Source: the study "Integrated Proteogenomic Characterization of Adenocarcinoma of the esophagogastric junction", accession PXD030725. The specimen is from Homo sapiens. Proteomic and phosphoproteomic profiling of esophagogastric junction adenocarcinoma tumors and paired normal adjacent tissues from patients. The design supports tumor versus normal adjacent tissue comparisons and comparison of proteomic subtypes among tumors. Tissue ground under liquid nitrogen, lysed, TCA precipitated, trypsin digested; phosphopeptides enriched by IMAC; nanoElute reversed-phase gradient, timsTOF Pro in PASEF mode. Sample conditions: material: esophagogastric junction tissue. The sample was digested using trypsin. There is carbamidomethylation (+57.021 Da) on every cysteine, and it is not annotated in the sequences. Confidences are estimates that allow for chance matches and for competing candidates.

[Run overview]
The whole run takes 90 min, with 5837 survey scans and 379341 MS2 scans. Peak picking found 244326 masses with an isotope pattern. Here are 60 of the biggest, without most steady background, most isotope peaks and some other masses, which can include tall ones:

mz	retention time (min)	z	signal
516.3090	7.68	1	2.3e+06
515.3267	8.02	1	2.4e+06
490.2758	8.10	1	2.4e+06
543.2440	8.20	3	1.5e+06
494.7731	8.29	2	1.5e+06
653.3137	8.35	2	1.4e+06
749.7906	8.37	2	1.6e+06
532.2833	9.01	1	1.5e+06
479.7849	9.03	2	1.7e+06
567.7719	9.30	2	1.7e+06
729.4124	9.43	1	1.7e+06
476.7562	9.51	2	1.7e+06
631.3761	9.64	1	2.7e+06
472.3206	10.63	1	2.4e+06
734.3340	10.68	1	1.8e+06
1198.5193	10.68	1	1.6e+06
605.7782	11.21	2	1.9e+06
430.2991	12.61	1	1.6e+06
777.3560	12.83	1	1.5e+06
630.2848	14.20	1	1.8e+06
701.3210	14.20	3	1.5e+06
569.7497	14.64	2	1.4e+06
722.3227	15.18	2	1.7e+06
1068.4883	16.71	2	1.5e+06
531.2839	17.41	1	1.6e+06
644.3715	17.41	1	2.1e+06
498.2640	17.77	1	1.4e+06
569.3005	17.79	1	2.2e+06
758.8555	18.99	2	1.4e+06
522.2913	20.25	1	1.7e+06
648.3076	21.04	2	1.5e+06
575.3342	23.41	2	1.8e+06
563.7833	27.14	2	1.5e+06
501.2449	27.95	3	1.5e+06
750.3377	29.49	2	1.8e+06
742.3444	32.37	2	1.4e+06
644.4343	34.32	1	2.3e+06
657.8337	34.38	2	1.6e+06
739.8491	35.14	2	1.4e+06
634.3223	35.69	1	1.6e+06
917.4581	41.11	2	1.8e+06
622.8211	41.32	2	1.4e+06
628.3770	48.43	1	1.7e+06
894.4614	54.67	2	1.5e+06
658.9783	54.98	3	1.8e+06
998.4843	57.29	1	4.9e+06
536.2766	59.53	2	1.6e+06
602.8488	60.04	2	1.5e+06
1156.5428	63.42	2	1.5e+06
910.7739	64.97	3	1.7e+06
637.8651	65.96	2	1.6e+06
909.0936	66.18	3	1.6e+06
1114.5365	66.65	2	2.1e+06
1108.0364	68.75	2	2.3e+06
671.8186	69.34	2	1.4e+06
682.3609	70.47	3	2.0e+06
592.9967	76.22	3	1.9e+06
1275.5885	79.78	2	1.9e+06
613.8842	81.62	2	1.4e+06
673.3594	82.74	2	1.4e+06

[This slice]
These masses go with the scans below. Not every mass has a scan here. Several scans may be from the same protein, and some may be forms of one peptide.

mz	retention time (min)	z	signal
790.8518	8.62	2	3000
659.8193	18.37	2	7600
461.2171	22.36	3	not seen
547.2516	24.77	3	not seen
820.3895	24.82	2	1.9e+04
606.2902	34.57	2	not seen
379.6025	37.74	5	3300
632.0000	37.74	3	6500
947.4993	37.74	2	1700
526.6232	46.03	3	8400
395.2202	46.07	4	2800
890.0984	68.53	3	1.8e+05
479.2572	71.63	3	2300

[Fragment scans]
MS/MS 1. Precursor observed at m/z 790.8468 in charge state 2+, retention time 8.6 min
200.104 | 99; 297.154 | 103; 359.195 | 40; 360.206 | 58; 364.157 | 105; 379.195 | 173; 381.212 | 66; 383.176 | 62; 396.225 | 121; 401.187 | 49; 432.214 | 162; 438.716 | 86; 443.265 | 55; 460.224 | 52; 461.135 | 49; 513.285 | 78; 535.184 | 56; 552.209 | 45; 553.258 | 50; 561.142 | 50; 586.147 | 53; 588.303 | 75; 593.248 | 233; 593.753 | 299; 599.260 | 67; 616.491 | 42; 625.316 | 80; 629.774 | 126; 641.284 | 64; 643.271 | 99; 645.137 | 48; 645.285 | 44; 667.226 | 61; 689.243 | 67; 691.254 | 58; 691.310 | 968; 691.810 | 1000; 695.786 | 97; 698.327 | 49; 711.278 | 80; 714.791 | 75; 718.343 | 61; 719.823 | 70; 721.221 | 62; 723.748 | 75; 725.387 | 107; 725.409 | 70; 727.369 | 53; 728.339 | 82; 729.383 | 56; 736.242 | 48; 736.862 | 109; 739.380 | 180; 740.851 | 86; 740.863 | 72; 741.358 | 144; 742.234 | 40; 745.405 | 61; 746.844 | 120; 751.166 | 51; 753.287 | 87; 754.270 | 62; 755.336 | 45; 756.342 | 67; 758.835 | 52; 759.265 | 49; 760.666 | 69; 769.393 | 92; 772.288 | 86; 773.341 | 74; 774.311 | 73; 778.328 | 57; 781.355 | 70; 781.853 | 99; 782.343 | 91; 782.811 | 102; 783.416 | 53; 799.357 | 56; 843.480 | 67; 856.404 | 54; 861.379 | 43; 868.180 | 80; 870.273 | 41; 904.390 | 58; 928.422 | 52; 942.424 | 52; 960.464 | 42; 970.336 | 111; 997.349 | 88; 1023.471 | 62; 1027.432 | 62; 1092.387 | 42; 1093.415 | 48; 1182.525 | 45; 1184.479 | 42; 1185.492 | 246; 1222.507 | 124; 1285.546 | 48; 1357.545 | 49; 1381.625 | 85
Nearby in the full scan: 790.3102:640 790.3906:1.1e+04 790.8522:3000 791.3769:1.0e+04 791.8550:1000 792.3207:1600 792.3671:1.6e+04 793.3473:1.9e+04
Putative peptide: AQPVPCETHSDPSR (confidence 0.98)
Source protein: Major facilitator superfamily domain-containing protein 6 (MFSD6, Q6ZSS7)
Matched peaks: 200.104 [b2], 297.154 [b3], 379.195 [b4-NH3], 396.225 [b4], 593.248 [y10^2], 593.753 [y10^2 iso1], 691.310 [y12^2], 691.810 [y12^2 iso1], 698.327 [y6], 755.336 [y13^2], 781.355 [y7-H2O], 781.853 [precursor-H2O^2], 782.343 [b7], 799.357 [y7], 928.422 [y8], 1185.492 [y10], 1222.507 [b11], 1381.625 [y12]

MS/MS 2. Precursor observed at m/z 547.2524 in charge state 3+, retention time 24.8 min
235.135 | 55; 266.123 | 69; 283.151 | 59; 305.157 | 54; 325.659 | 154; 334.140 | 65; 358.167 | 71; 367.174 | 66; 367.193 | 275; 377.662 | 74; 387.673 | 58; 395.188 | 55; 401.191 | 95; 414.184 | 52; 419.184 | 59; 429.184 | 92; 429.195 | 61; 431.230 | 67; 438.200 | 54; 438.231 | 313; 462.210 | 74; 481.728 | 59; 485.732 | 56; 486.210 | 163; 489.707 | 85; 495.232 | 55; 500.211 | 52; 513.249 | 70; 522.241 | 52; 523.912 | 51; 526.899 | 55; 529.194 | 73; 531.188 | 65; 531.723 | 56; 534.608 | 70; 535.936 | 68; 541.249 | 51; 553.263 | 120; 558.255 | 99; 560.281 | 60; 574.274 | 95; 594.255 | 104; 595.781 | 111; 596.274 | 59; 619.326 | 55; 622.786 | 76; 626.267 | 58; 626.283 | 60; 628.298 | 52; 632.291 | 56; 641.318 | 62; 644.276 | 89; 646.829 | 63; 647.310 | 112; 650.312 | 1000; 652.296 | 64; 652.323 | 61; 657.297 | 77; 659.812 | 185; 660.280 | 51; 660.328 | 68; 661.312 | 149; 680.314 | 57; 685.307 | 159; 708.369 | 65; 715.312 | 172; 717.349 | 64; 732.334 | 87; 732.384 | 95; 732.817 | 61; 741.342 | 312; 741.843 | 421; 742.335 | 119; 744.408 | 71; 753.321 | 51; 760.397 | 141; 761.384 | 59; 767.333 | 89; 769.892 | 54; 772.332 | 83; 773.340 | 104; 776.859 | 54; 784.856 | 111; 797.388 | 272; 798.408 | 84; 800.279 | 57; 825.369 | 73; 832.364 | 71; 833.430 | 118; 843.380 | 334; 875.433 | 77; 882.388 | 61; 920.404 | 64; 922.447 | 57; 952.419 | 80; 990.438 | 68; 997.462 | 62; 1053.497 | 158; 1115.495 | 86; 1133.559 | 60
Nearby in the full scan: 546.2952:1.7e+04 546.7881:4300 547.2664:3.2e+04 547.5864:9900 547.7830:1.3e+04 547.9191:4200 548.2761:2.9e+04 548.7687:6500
Putative peptide: ASYGAHGAQFPDAYGK (confidence 0.99)
Source protein: Transmembrane protein 256 (TMEM256, Q8N2U0)
Matched peaks: 266.123 [internal-GAH], 325.659 [y6^2], 367.193 [y3], 429.184 [internal-YGAH], 438.231 [y4], 541.249 [precursor-H2O^3], 553.263 [y5], 595.781 [y11^2], 622.786 [y12-NH3^2], 626.267 [b7-H2O], 644.276 [b7], 650.312 [y6], 659.812 [y13^2], 715.312 [b8], 732.334 [y14-H2O^2], 741.342 [y14^2], 741.843 [y14^2 iso1], 784.856 [y15^2], 797.388 [y7], 825.369 [b9-H2O], 843.380 [b9], 990.438 [b10], 1053.497 [y10]

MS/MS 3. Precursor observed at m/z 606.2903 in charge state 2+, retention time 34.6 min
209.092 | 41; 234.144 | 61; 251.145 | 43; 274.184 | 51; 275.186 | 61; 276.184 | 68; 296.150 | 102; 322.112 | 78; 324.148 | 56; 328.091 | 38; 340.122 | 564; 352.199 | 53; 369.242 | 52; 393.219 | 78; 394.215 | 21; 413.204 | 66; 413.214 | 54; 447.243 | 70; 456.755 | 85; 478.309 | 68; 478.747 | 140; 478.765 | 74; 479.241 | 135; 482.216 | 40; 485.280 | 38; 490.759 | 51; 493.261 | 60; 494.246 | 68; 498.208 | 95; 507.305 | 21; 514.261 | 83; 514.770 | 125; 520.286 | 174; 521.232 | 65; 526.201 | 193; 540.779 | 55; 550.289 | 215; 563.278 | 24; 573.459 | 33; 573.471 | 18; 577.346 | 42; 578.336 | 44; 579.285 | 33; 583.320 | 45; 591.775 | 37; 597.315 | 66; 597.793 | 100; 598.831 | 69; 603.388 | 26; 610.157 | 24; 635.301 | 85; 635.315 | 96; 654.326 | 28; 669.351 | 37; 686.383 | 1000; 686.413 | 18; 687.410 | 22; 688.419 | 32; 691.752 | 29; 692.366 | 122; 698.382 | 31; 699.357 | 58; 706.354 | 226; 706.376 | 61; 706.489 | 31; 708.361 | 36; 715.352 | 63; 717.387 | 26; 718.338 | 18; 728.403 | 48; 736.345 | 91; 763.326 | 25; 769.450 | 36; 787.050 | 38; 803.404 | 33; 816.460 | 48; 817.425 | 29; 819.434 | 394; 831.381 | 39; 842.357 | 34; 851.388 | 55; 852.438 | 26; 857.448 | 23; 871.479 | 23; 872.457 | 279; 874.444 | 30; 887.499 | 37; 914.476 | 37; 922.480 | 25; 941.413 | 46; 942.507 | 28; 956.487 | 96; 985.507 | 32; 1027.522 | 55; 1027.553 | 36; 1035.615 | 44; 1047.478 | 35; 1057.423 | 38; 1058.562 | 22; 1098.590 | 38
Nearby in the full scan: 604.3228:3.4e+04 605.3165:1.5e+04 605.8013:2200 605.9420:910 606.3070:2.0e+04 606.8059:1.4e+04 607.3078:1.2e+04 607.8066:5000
Putative peptide: SDHWPLSDVR (confidence 0.90)
Source protein: Acidic fibroblast growth factor intracellular-binding protein (FIBP, O43427)
Matched peaks: 274.184 [y2], 322.112 [b3-H2O], 340.122 [b3], 498.208 [a4], 526.201 [b4], 669.351 [y6-NH3], 686.383 [y6], 718.338 [b6-H2O], 736.345 [b6], 872.457 [y7]
Probable second peptide in the scan: IAAHLADFTPR (2+, m/z 606.33): 393.219 [b4], 520.286 [y4], 577.346 [b6], 635.315 [y5], 692.366 [b7], 819.434 [y7], 956.487 [y8], 1027.522 [y9]

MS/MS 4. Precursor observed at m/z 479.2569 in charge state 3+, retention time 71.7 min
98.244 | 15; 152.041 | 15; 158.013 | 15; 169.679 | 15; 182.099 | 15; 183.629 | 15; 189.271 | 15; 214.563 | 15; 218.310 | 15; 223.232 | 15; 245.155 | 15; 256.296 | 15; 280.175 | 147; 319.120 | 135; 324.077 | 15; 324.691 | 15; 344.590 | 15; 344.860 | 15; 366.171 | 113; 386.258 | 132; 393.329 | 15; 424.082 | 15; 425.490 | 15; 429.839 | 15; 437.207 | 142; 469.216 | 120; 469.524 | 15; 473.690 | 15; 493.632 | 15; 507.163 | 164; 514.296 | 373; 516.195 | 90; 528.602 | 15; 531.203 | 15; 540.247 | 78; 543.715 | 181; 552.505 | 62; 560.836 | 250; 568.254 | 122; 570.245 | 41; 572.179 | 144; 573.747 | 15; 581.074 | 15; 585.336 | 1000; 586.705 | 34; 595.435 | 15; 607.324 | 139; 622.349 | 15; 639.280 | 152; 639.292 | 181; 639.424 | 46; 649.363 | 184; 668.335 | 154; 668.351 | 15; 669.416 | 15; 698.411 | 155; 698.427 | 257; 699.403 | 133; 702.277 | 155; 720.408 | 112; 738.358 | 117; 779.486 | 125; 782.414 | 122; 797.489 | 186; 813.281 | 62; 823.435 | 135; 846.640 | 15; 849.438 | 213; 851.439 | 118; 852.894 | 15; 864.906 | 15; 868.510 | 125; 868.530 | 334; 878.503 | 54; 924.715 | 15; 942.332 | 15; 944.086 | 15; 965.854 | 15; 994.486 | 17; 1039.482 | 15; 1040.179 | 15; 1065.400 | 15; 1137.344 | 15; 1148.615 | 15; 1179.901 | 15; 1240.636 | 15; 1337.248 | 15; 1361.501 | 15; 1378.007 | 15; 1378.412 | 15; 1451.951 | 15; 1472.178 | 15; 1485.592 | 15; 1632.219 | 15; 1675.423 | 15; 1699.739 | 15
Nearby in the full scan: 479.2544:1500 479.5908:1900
Putative peptide: AMDLHAVLAELPR (confidence 0.70)
Source protein: Nuclear receptor-binding protein 2 (NRBP2, Q9NSY0), if the peptide is right
Matched peaks: 514.296 [y4], 568.254 [b5], 585.336 [y5], 639.292 [b6], 698.427 [y6], 738.358 [b7], 779.486 [y7-H2O], 797.489 [y7], 851.439 [b8], 868.530 [y8]

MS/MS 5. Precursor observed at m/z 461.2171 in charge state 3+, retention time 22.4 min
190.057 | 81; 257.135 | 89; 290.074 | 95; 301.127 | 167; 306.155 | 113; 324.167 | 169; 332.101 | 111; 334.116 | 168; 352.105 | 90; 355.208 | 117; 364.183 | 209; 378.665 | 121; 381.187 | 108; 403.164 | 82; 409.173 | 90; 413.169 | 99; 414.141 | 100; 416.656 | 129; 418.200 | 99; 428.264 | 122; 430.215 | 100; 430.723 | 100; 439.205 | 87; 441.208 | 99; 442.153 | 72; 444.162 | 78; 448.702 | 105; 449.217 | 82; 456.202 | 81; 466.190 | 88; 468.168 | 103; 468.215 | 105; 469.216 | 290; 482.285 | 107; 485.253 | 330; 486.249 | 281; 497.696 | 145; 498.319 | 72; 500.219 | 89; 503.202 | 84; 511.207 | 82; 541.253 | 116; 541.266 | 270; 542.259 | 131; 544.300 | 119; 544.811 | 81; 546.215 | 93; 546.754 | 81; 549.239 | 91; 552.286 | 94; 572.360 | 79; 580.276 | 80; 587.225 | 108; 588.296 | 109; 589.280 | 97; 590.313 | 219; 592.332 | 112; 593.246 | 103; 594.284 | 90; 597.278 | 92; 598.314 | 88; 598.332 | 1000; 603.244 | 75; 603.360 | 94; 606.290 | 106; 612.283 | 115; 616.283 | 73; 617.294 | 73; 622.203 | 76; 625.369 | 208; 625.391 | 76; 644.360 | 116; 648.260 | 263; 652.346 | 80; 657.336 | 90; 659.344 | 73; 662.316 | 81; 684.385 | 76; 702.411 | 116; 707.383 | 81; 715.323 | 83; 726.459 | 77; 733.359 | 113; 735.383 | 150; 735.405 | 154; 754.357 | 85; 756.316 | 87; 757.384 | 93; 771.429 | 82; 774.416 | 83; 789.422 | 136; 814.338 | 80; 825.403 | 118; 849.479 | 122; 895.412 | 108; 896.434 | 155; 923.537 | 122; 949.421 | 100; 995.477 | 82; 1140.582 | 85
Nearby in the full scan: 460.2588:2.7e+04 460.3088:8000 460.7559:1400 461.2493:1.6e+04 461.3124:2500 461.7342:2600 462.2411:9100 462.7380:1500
Putative peptide: YHSVCHLYFR (confidence 0.99)
Source protein: Ras-related protein Rab-17 (RAB17, Q9H0T7)
Matched peaks: 301.127 [b2], 468.215 [y3-NH3], 469.216 [b4-H2O], 485.253 [y3], 541.266 [y8^2], 598.332 [y4], 735.405 [y5], 895.412 [y6]

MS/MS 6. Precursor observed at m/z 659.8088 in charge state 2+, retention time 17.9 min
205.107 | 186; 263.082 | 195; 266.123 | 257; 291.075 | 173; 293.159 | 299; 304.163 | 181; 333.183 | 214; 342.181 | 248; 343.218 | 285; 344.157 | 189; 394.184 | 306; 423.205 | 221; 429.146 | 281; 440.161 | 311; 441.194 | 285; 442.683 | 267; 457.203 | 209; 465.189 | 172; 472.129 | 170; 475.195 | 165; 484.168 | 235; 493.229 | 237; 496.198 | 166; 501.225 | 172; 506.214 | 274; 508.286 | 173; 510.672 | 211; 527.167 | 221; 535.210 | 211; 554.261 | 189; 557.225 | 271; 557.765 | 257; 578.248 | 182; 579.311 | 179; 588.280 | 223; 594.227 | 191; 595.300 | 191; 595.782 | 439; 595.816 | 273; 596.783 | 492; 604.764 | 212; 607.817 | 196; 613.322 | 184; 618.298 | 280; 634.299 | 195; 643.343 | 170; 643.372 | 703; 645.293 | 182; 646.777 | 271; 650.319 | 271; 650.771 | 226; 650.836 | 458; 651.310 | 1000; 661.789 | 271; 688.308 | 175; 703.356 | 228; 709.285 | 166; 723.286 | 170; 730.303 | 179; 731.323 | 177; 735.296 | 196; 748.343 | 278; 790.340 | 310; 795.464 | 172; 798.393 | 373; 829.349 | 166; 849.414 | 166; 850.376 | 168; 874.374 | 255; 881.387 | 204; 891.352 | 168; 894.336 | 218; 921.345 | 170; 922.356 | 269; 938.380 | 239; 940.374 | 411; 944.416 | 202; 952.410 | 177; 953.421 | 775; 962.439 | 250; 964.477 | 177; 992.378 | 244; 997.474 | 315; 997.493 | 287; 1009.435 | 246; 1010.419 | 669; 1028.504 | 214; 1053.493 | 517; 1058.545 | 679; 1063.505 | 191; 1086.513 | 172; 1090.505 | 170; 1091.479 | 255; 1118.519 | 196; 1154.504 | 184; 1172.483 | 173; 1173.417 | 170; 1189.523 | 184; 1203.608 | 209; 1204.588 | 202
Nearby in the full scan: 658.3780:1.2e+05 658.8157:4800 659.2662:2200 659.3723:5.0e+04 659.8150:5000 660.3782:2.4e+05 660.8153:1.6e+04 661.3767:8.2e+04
Against scan 2, the neutral mass is about 321.13 Da lighter. Recurring here: scan 2's y6, y10 and y11^2. Shifted by that mass: that scan's b8 to 394.184 (b5 here).
Putative peptide: GAHGAQFPDAYGK (confidence 0.95)
Source protein: Transmembrane protein 256 (TMEM256, Q8N2U0)
Matched peaks: 266.123 [b3], 394.184 [b5], 441.194 [b9^2], 578.248 [b12-NH3^2], 595.782 [y11^2], 650.319 [y6], 651.310 [precursor-NH3^2], 748.343 [b8-H2O], 881.387 [b9], 952.410 [b10], 1053.493 [y10], 1154.504 [b12-H2O]

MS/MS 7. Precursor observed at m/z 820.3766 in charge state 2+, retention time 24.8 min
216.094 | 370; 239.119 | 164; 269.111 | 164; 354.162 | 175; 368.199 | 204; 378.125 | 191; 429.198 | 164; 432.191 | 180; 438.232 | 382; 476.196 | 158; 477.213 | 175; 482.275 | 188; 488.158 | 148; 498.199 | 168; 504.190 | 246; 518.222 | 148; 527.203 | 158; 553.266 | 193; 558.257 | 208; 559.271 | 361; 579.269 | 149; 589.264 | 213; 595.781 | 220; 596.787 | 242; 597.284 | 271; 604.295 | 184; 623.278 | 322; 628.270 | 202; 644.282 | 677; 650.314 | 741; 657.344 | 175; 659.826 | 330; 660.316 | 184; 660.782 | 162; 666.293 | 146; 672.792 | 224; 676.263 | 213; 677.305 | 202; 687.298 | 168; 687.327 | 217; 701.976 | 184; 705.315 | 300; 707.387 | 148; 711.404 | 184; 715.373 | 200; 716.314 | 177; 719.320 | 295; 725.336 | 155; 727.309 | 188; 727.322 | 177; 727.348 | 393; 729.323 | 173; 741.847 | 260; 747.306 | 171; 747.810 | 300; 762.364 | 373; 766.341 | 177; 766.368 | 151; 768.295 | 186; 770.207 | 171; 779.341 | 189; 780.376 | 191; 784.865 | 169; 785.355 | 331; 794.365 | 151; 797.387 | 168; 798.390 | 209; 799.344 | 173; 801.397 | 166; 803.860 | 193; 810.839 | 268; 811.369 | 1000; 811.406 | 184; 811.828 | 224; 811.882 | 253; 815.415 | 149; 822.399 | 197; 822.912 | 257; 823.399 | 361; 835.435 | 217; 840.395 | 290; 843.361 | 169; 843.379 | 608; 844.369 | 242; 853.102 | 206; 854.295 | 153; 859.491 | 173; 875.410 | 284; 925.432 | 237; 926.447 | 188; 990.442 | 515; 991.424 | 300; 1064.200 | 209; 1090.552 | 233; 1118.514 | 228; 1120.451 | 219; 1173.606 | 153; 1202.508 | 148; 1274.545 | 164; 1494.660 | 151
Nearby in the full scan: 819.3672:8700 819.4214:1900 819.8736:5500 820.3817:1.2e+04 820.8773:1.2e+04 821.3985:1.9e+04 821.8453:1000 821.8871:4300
Same neutral mass as scan 2, at another charge and at about the same time. The peaks in common include that scan's b9, b10, y4, y5, y6, y7, y11^2 and y15^2.
Putative peptide: ASYGAHGAQFPDAYGK (confidence 0.99)
Source protein: Transmembrane protein 256 (TMEM256, Q8N2U0)
Matched peaks: 432.191 [b5-H2O], 438.232 [y4], 553.266 [y5], 595.781 [y11^2], 628.270 [b13-H2O^2], 644.282 [b7], 650.314 [y6], 784.865 [y15^2], 797.387 [y7], 811.369 [precursor-H2O^2], 843.379 [b9], 925.432 [y8], 990.442 [b10], 1202.508 [b12]

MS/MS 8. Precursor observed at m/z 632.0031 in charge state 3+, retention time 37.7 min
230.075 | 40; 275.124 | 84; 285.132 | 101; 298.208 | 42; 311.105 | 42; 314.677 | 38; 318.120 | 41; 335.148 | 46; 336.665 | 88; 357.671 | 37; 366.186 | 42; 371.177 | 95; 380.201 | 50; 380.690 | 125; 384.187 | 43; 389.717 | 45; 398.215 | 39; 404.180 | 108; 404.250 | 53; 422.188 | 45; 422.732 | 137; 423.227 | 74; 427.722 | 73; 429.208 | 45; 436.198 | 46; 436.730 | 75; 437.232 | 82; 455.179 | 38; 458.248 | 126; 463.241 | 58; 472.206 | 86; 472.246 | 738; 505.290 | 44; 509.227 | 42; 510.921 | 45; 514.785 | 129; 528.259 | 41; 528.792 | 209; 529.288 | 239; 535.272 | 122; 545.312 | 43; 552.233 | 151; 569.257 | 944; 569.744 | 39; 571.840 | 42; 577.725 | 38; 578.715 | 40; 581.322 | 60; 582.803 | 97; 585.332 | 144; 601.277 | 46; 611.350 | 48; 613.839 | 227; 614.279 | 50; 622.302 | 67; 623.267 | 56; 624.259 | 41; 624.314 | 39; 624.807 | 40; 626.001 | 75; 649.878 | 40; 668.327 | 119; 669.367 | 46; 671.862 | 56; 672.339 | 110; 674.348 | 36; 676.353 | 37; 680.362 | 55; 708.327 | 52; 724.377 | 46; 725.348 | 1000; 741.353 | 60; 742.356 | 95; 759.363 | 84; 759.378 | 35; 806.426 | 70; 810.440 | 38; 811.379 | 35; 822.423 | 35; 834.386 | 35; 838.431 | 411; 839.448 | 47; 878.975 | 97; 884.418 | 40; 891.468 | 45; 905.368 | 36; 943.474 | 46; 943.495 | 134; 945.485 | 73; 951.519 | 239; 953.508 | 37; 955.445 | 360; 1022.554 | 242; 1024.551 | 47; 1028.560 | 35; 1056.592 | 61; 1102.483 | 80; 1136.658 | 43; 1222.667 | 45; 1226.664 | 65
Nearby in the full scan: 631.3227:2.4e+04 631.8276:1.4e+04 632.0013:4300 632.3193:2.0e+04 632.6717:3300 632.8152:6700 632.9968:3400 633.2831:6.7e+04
Putative peptide: HHFLHSLALLGVPHCR (confidence 0.99)
Source protein: Transmembrane protein 256 (TMEM256, Q8N2U0)
Matched peaks: 275.124 [b2], 285.132 [y4^2], 318.120 [y2-NH3], 335.148 [y2], 336.665 [b5^2], 371.177 [b6-H2O^2], 398.215 [internal-HFL], 404.180 [b3-H2O], 422.188 [b3], 427.722 [b7-H2O^2], 436.730 [b7^2], 437.232 [b7^2 iso1], 455.179 [y3-NH3], 463.241 [b8-H2O^2], 472.206 [y3], 472.246 [b8^2], 528.792 [b9^2], 535.272 [b4], 552.233 [y4-NH3], 569.257 [y4], 585.332 [b10^2], 613.839 [b11^2], 626.001 [precursor-H2O^3], 668.327 [y5], 671.862 [y12-NH3^2], 672.339 [b5], 680.362 [y12^2], 708.327 [y6-NH3], 725.348 [y6], 741.353 [b6-H2O], 759.363 [b6], 810.440 [y14^2], 838.431 [y7], 878.975 [y15^2], 943.495 [b8], 951.519 [y8], 1022.554 [y9], 1222.667 [y11], 1226.664 [b11]

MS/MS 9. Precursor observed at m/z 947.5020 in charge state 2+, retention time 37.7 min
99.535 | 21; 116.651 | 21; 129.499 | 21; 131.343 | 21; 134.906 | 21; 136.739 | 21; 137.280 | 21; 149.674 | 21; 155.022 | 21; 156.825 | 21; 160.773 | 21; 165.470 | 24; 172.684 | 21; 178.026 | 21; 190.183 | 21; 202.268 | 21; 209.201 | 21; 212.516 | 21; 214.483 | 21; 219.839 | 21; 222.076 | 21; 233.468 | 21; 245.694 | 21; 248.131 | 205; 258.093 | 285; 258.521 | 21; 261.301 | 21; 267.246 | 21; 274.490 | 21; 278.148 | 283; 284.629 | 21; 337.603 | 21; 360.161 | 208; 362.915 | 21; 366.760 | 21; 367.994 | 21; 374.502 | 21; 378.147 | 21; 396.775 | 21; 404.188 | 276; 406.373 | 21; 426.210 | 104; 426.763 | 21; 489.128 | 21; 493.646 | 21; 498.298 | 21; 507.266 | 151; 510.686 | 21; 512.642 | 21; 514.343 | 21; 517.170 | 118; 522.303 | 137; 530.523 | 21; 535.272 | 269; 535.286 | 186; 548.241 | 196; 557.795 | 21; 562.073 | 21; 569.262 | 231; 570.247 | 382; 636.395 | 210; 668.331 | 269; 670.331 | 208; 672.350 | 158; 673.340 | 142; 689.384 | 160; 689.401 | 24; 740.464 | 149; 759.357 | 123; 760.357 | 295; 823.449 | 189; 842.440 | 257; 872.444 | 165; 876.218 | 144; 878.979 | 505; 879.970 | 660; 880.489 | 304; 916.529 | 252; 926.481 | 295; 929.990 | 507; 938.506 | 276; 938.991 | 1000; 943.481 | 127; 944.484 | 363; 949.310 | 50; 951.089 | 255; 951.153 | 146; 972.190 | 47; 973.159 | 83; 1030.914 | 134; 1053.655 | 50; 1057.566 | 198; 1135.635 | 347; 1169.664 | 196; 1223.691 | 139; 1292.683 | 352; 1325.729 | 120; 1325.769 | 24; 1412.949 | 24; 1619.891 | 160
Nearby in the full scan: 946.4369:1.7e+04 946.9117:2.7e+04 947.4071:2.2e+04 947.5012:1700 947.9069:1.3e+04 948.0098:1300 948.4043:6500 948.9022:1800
The same neutral mass as scan 8, in a different charge state and at about the same time. Shared peaks include that scan's b4, b6, b8, y4, y5 and y15^2.
Putative peptide: HHFLHSLALLGVPHCR (confidence 0.98)
Source protein: Transmembrane protein 256 (TMEM256, Q8N2U0)
Matched peaks: 404.188 [b3-H2O], 535.272 [b4], 569.262 [y4], 668.331 [y5], 759.357 [b6], 872.444 [b7], 878.979 [y15^2], 938.506 [precursor-H2O^2], 938.991 [precursor-NH3^2], 943.481 [b8], 1135.635 [y10], 1169.664 [b10], 1325.729 [b12], 1619.891 [y14]

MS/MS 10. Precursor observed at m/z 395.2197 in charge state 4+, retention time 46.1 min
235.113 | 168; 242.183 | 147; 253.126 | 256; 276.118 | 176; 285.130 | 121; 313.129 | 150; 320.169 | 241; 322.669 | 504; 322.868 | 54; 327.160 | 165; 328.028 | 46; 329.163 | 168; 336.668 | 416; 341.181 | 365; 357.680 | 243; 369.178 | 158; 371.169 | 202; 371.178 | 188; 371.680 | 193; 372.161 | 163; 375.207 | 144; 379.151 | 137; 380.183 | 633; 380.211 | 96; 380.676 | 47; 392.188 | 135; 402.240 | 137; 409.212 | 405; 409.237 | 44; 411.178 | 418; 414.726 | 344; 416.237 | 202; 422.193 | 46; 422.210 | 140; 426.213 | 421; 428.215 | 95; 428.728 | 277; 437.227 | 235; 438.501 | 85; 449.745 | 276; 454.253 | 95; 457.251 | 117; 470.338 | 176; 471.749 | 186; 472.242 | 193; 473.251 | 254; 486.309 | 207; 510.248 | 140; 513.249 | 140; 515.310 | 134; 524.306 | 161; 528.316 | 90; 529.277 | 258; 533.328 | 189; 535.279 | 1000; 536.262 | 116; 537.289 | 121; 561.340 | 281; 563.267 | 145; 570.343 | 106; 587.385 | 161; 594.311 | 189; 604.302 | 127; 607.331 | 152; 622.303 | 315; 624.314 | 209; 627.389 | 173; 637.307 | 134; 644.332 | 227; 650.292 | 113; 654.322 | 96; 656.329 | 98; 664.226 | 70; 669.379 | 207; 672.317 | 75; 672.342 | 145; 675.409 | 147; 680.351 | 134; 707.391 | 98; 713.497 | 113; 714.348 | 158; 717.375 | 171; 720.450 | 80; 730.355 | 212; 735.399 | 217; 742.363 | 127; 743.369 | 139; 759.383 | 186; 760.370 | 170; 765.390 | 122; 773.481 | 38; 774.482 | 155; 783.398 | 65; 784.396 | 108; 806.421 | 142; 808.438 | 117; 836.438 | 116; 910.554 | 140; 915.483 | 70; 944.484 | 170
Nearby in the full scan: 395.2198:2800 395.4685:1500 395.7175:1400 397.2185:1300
Relative to scan 8, the neutral mass is about 316.14 Da lighter. The peaks in common include that scan's b3, b4, b5, b5^2 and b8^2. Shifted by that mass: scan 8's y4 to 253.126 (y2 here), y6 to 409.212 (y4 here).
Putative peptide: HHFLHSLALLGVPH (confidence 0.95)
Source protein: Transmembrane protein 256 (TMEM256, Q8N2U0)
Matched peaks: 253.126 [y2], 336.668 [b5^2], 371.178 [b6-H2O^2], 380.183 [b6^2], 409.212 [y4], 422.193 [b3], 472.242 [b8^2], 535.279 [b4], 644.332 [a5], 654.322 [b5-H2O], 672.342 [b5], 759.383 [b6]

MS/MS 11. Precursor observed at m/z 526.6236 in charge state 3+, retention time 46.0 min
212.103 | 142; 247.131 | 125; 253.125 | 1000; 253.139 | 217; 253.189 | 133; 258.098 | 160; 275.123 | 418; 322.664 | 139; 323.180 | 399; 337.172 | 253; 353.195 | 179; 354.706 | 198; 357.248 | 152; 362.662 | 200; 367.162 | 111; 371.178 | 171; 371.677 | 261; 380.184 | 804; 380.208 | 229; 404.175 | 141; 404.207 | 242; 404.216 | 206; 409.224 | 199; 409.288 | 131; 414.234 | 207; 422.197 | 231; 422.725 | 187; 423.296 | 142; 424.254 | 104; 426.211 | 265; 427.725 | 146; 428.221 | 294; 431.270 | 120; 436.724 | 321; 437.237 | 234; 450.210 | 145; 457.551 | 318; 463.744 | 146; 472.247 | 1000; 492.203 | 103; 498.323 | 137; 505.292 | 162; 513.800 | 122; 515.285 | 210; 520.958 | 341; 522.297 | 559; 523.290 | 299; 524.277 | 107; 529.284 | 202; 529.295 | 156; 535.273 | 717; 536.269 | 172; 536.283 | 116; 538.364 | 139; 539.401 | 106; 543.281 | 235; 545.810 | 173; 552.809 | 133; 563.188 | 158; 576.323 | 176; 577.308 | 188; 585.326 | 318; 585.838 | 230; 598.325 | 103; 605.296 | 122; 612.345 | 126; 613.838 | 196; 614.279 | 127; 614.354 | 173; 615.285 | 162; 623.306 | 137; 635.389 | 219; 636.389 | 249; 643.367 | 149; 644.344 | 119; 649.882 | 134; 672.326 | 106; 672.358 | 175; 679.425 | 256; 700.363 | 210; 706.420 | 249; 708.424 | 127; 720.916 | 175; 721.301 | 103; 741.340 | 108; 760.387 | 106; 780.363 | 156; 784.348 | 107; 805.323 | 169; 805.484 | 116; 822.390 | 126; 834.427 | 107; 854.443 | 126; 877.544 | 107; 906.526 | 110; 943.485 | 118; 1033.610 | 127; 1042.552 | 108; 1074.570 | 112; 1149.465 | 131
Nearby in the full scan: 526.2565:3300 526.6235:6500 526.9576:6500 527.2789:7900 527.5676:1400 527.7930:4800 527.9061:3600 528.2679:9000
The same neutral mass as scan 10, in a different charge state and at about the same time. The peaks in common include that scan's b3, b4, b5, b6^2, b8^2 and y2.
Putative peptide: HHFLHSLALLGVPH (confidence 0.99)
Source protein: Transmembrane protein 256 (TMEM256, Q8N2U0)
Matched peaks: 247.131 [a2], 253.125 [y2], 275.123 [b2], 371.178 [b6-H2O^2], 380.184 [b6^2], 404.175 [b3-H2O], 409.224 [y4], 422.197 [b3], 427.725 [b7-H2O^2], 436.724 [b7^2], 472.247 [b8^2], 520.958 [precursor-NH3^3], 522.297 [y5], 535.273 [b4], 576.323 [b10-H2O^2], 585.326 [b10^2], 613.838 [b11^2], 635.389 [y6], 643.367 [y12-H2O^2], 672.326 [b5], 706.420 [y7], 720.916 [y13^2], 741.340 [b6-H2O], 854.443 [b7-H2O], 906.526 [y9], 943.485 [b8]

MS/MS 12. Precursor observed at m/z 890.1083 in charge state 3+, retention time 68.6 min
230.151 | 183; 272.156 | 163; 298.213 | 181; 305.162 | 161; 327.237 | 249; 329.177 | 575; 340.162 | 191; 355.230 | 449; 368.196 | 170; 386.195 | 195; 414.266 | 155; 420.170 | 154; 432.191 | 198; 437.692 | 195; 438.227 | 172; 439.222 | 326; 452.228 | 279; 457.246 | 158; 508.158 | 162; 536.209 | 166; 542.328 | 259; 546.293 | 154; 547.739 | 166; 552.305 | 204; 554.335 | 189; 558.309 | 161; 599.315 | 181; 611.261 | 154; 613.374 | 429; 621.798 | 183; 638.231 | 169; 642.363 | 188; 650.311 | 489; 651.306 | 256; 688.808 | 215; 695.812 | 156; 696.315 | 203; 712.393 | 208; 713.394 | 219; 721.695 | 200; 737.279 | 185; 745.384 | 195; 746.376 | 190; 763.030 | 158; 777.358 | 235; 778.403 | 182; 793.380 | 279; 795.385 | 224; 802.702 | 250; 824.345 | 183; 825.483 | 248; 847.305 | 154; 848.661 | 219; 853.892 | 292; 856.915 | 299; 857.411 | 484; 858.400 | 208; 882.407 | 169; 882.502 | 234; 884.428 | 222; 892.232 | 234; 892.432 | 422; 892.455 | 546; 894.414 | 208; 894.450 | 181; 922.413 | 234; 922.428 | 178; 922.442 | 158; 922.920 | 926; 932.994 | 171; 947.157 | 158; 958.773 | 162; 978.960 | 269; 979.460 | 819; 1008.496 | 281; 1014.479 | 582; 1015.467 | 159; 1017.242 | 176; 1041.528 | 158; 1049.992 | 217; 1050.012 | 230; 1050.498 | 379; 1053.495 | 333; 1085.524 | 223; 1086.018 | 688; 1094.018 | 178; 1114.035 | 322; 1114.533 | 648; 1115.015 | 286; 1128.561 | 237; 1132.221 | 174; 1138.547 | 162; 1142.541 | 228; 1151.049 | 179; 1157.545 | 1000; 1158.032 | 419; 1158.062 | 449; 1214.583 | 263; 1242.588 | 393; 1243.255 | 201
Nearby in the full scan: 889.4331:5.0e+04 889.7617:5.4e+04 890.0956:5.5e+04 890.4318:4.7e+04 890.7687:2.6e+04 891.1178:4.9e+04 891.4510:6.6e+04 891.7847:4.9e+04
Against scan 2, the neutral mass is about 1028.57 Da heavier. Shared peaks include scan 2's y4, y6 and y10.
Putative peptide: LGALSGAAALGFASYGAHGAQFPDAYGK (confidence 0.90)
Source protein: Transmembrane protein 256 (TMEM256, Q8N2U0)
Matched peaks: 327.237 [a4], 355.230 [b4], 438.227 [y4], 552.305 [b7-H2O], 650.311 [y6], 651.306 [y13-NH3^2], 712.393 [b9], 825.483 [b10], 882.502 [b11], 884.428 [precursor-NH3^3], 922.428 [y18^2], 978.960 [y19^2], 979.460 [y9-NH3], 1014.479 [y20^2], 1050.012 [y21^2], 1053.495 [y10], 1085.524 [y22^2], 1114.035 [y23^2], 1114.533 [y23^2 iso1], 1142.541 [b25-H2O^2], 1157.545 [y24^2]

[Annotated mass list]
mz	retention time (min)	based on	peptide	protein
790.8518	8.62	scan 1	AQPVPCETHSDPSR	MFSD6
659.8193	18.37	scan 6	GAHGAQFPDAYGK	TMEM256
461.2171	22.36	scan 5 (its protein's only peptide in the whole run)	YHSVCHLYFR	RAB17 (rests on one peptide)
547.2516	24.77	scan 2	ASYGAHGAQFPDAYGK	TMEM256
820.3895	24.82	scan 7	ASYGAHGAQFPDAYGK	TMEM256
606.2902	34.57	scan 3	SDHWPLSDVR	FIBP
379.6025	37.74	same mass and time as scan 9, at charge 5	HHFLHSLALLGVPHCR	TMEM256
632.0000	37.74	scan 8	HHFLHSLALLGVPHCR	TMEM256
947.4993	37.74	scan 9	HHFLHSLALLGVPHCR	TMEM256
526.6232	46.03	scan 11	HHFLHSLALLGVPH	TMEM256
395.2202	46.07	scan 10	HHFLHSLALLGVPH	TMEM256
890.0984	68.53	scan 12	LGALSGAAALGFASYGAHGAQFPDAYGK	TMEM256
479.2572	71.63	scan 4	AMDLHAVLAELPR (uncertain)	NRBP2, if the peptide is right

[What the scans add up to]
- Scans 2, 6, 7, 8, 9, 10, 11 and 12: 5 peptides of Transmembrane protein 256 (TMEM256, Q8N2U0). These scans cover residues 11-38 and 47-62 of its 113 residues.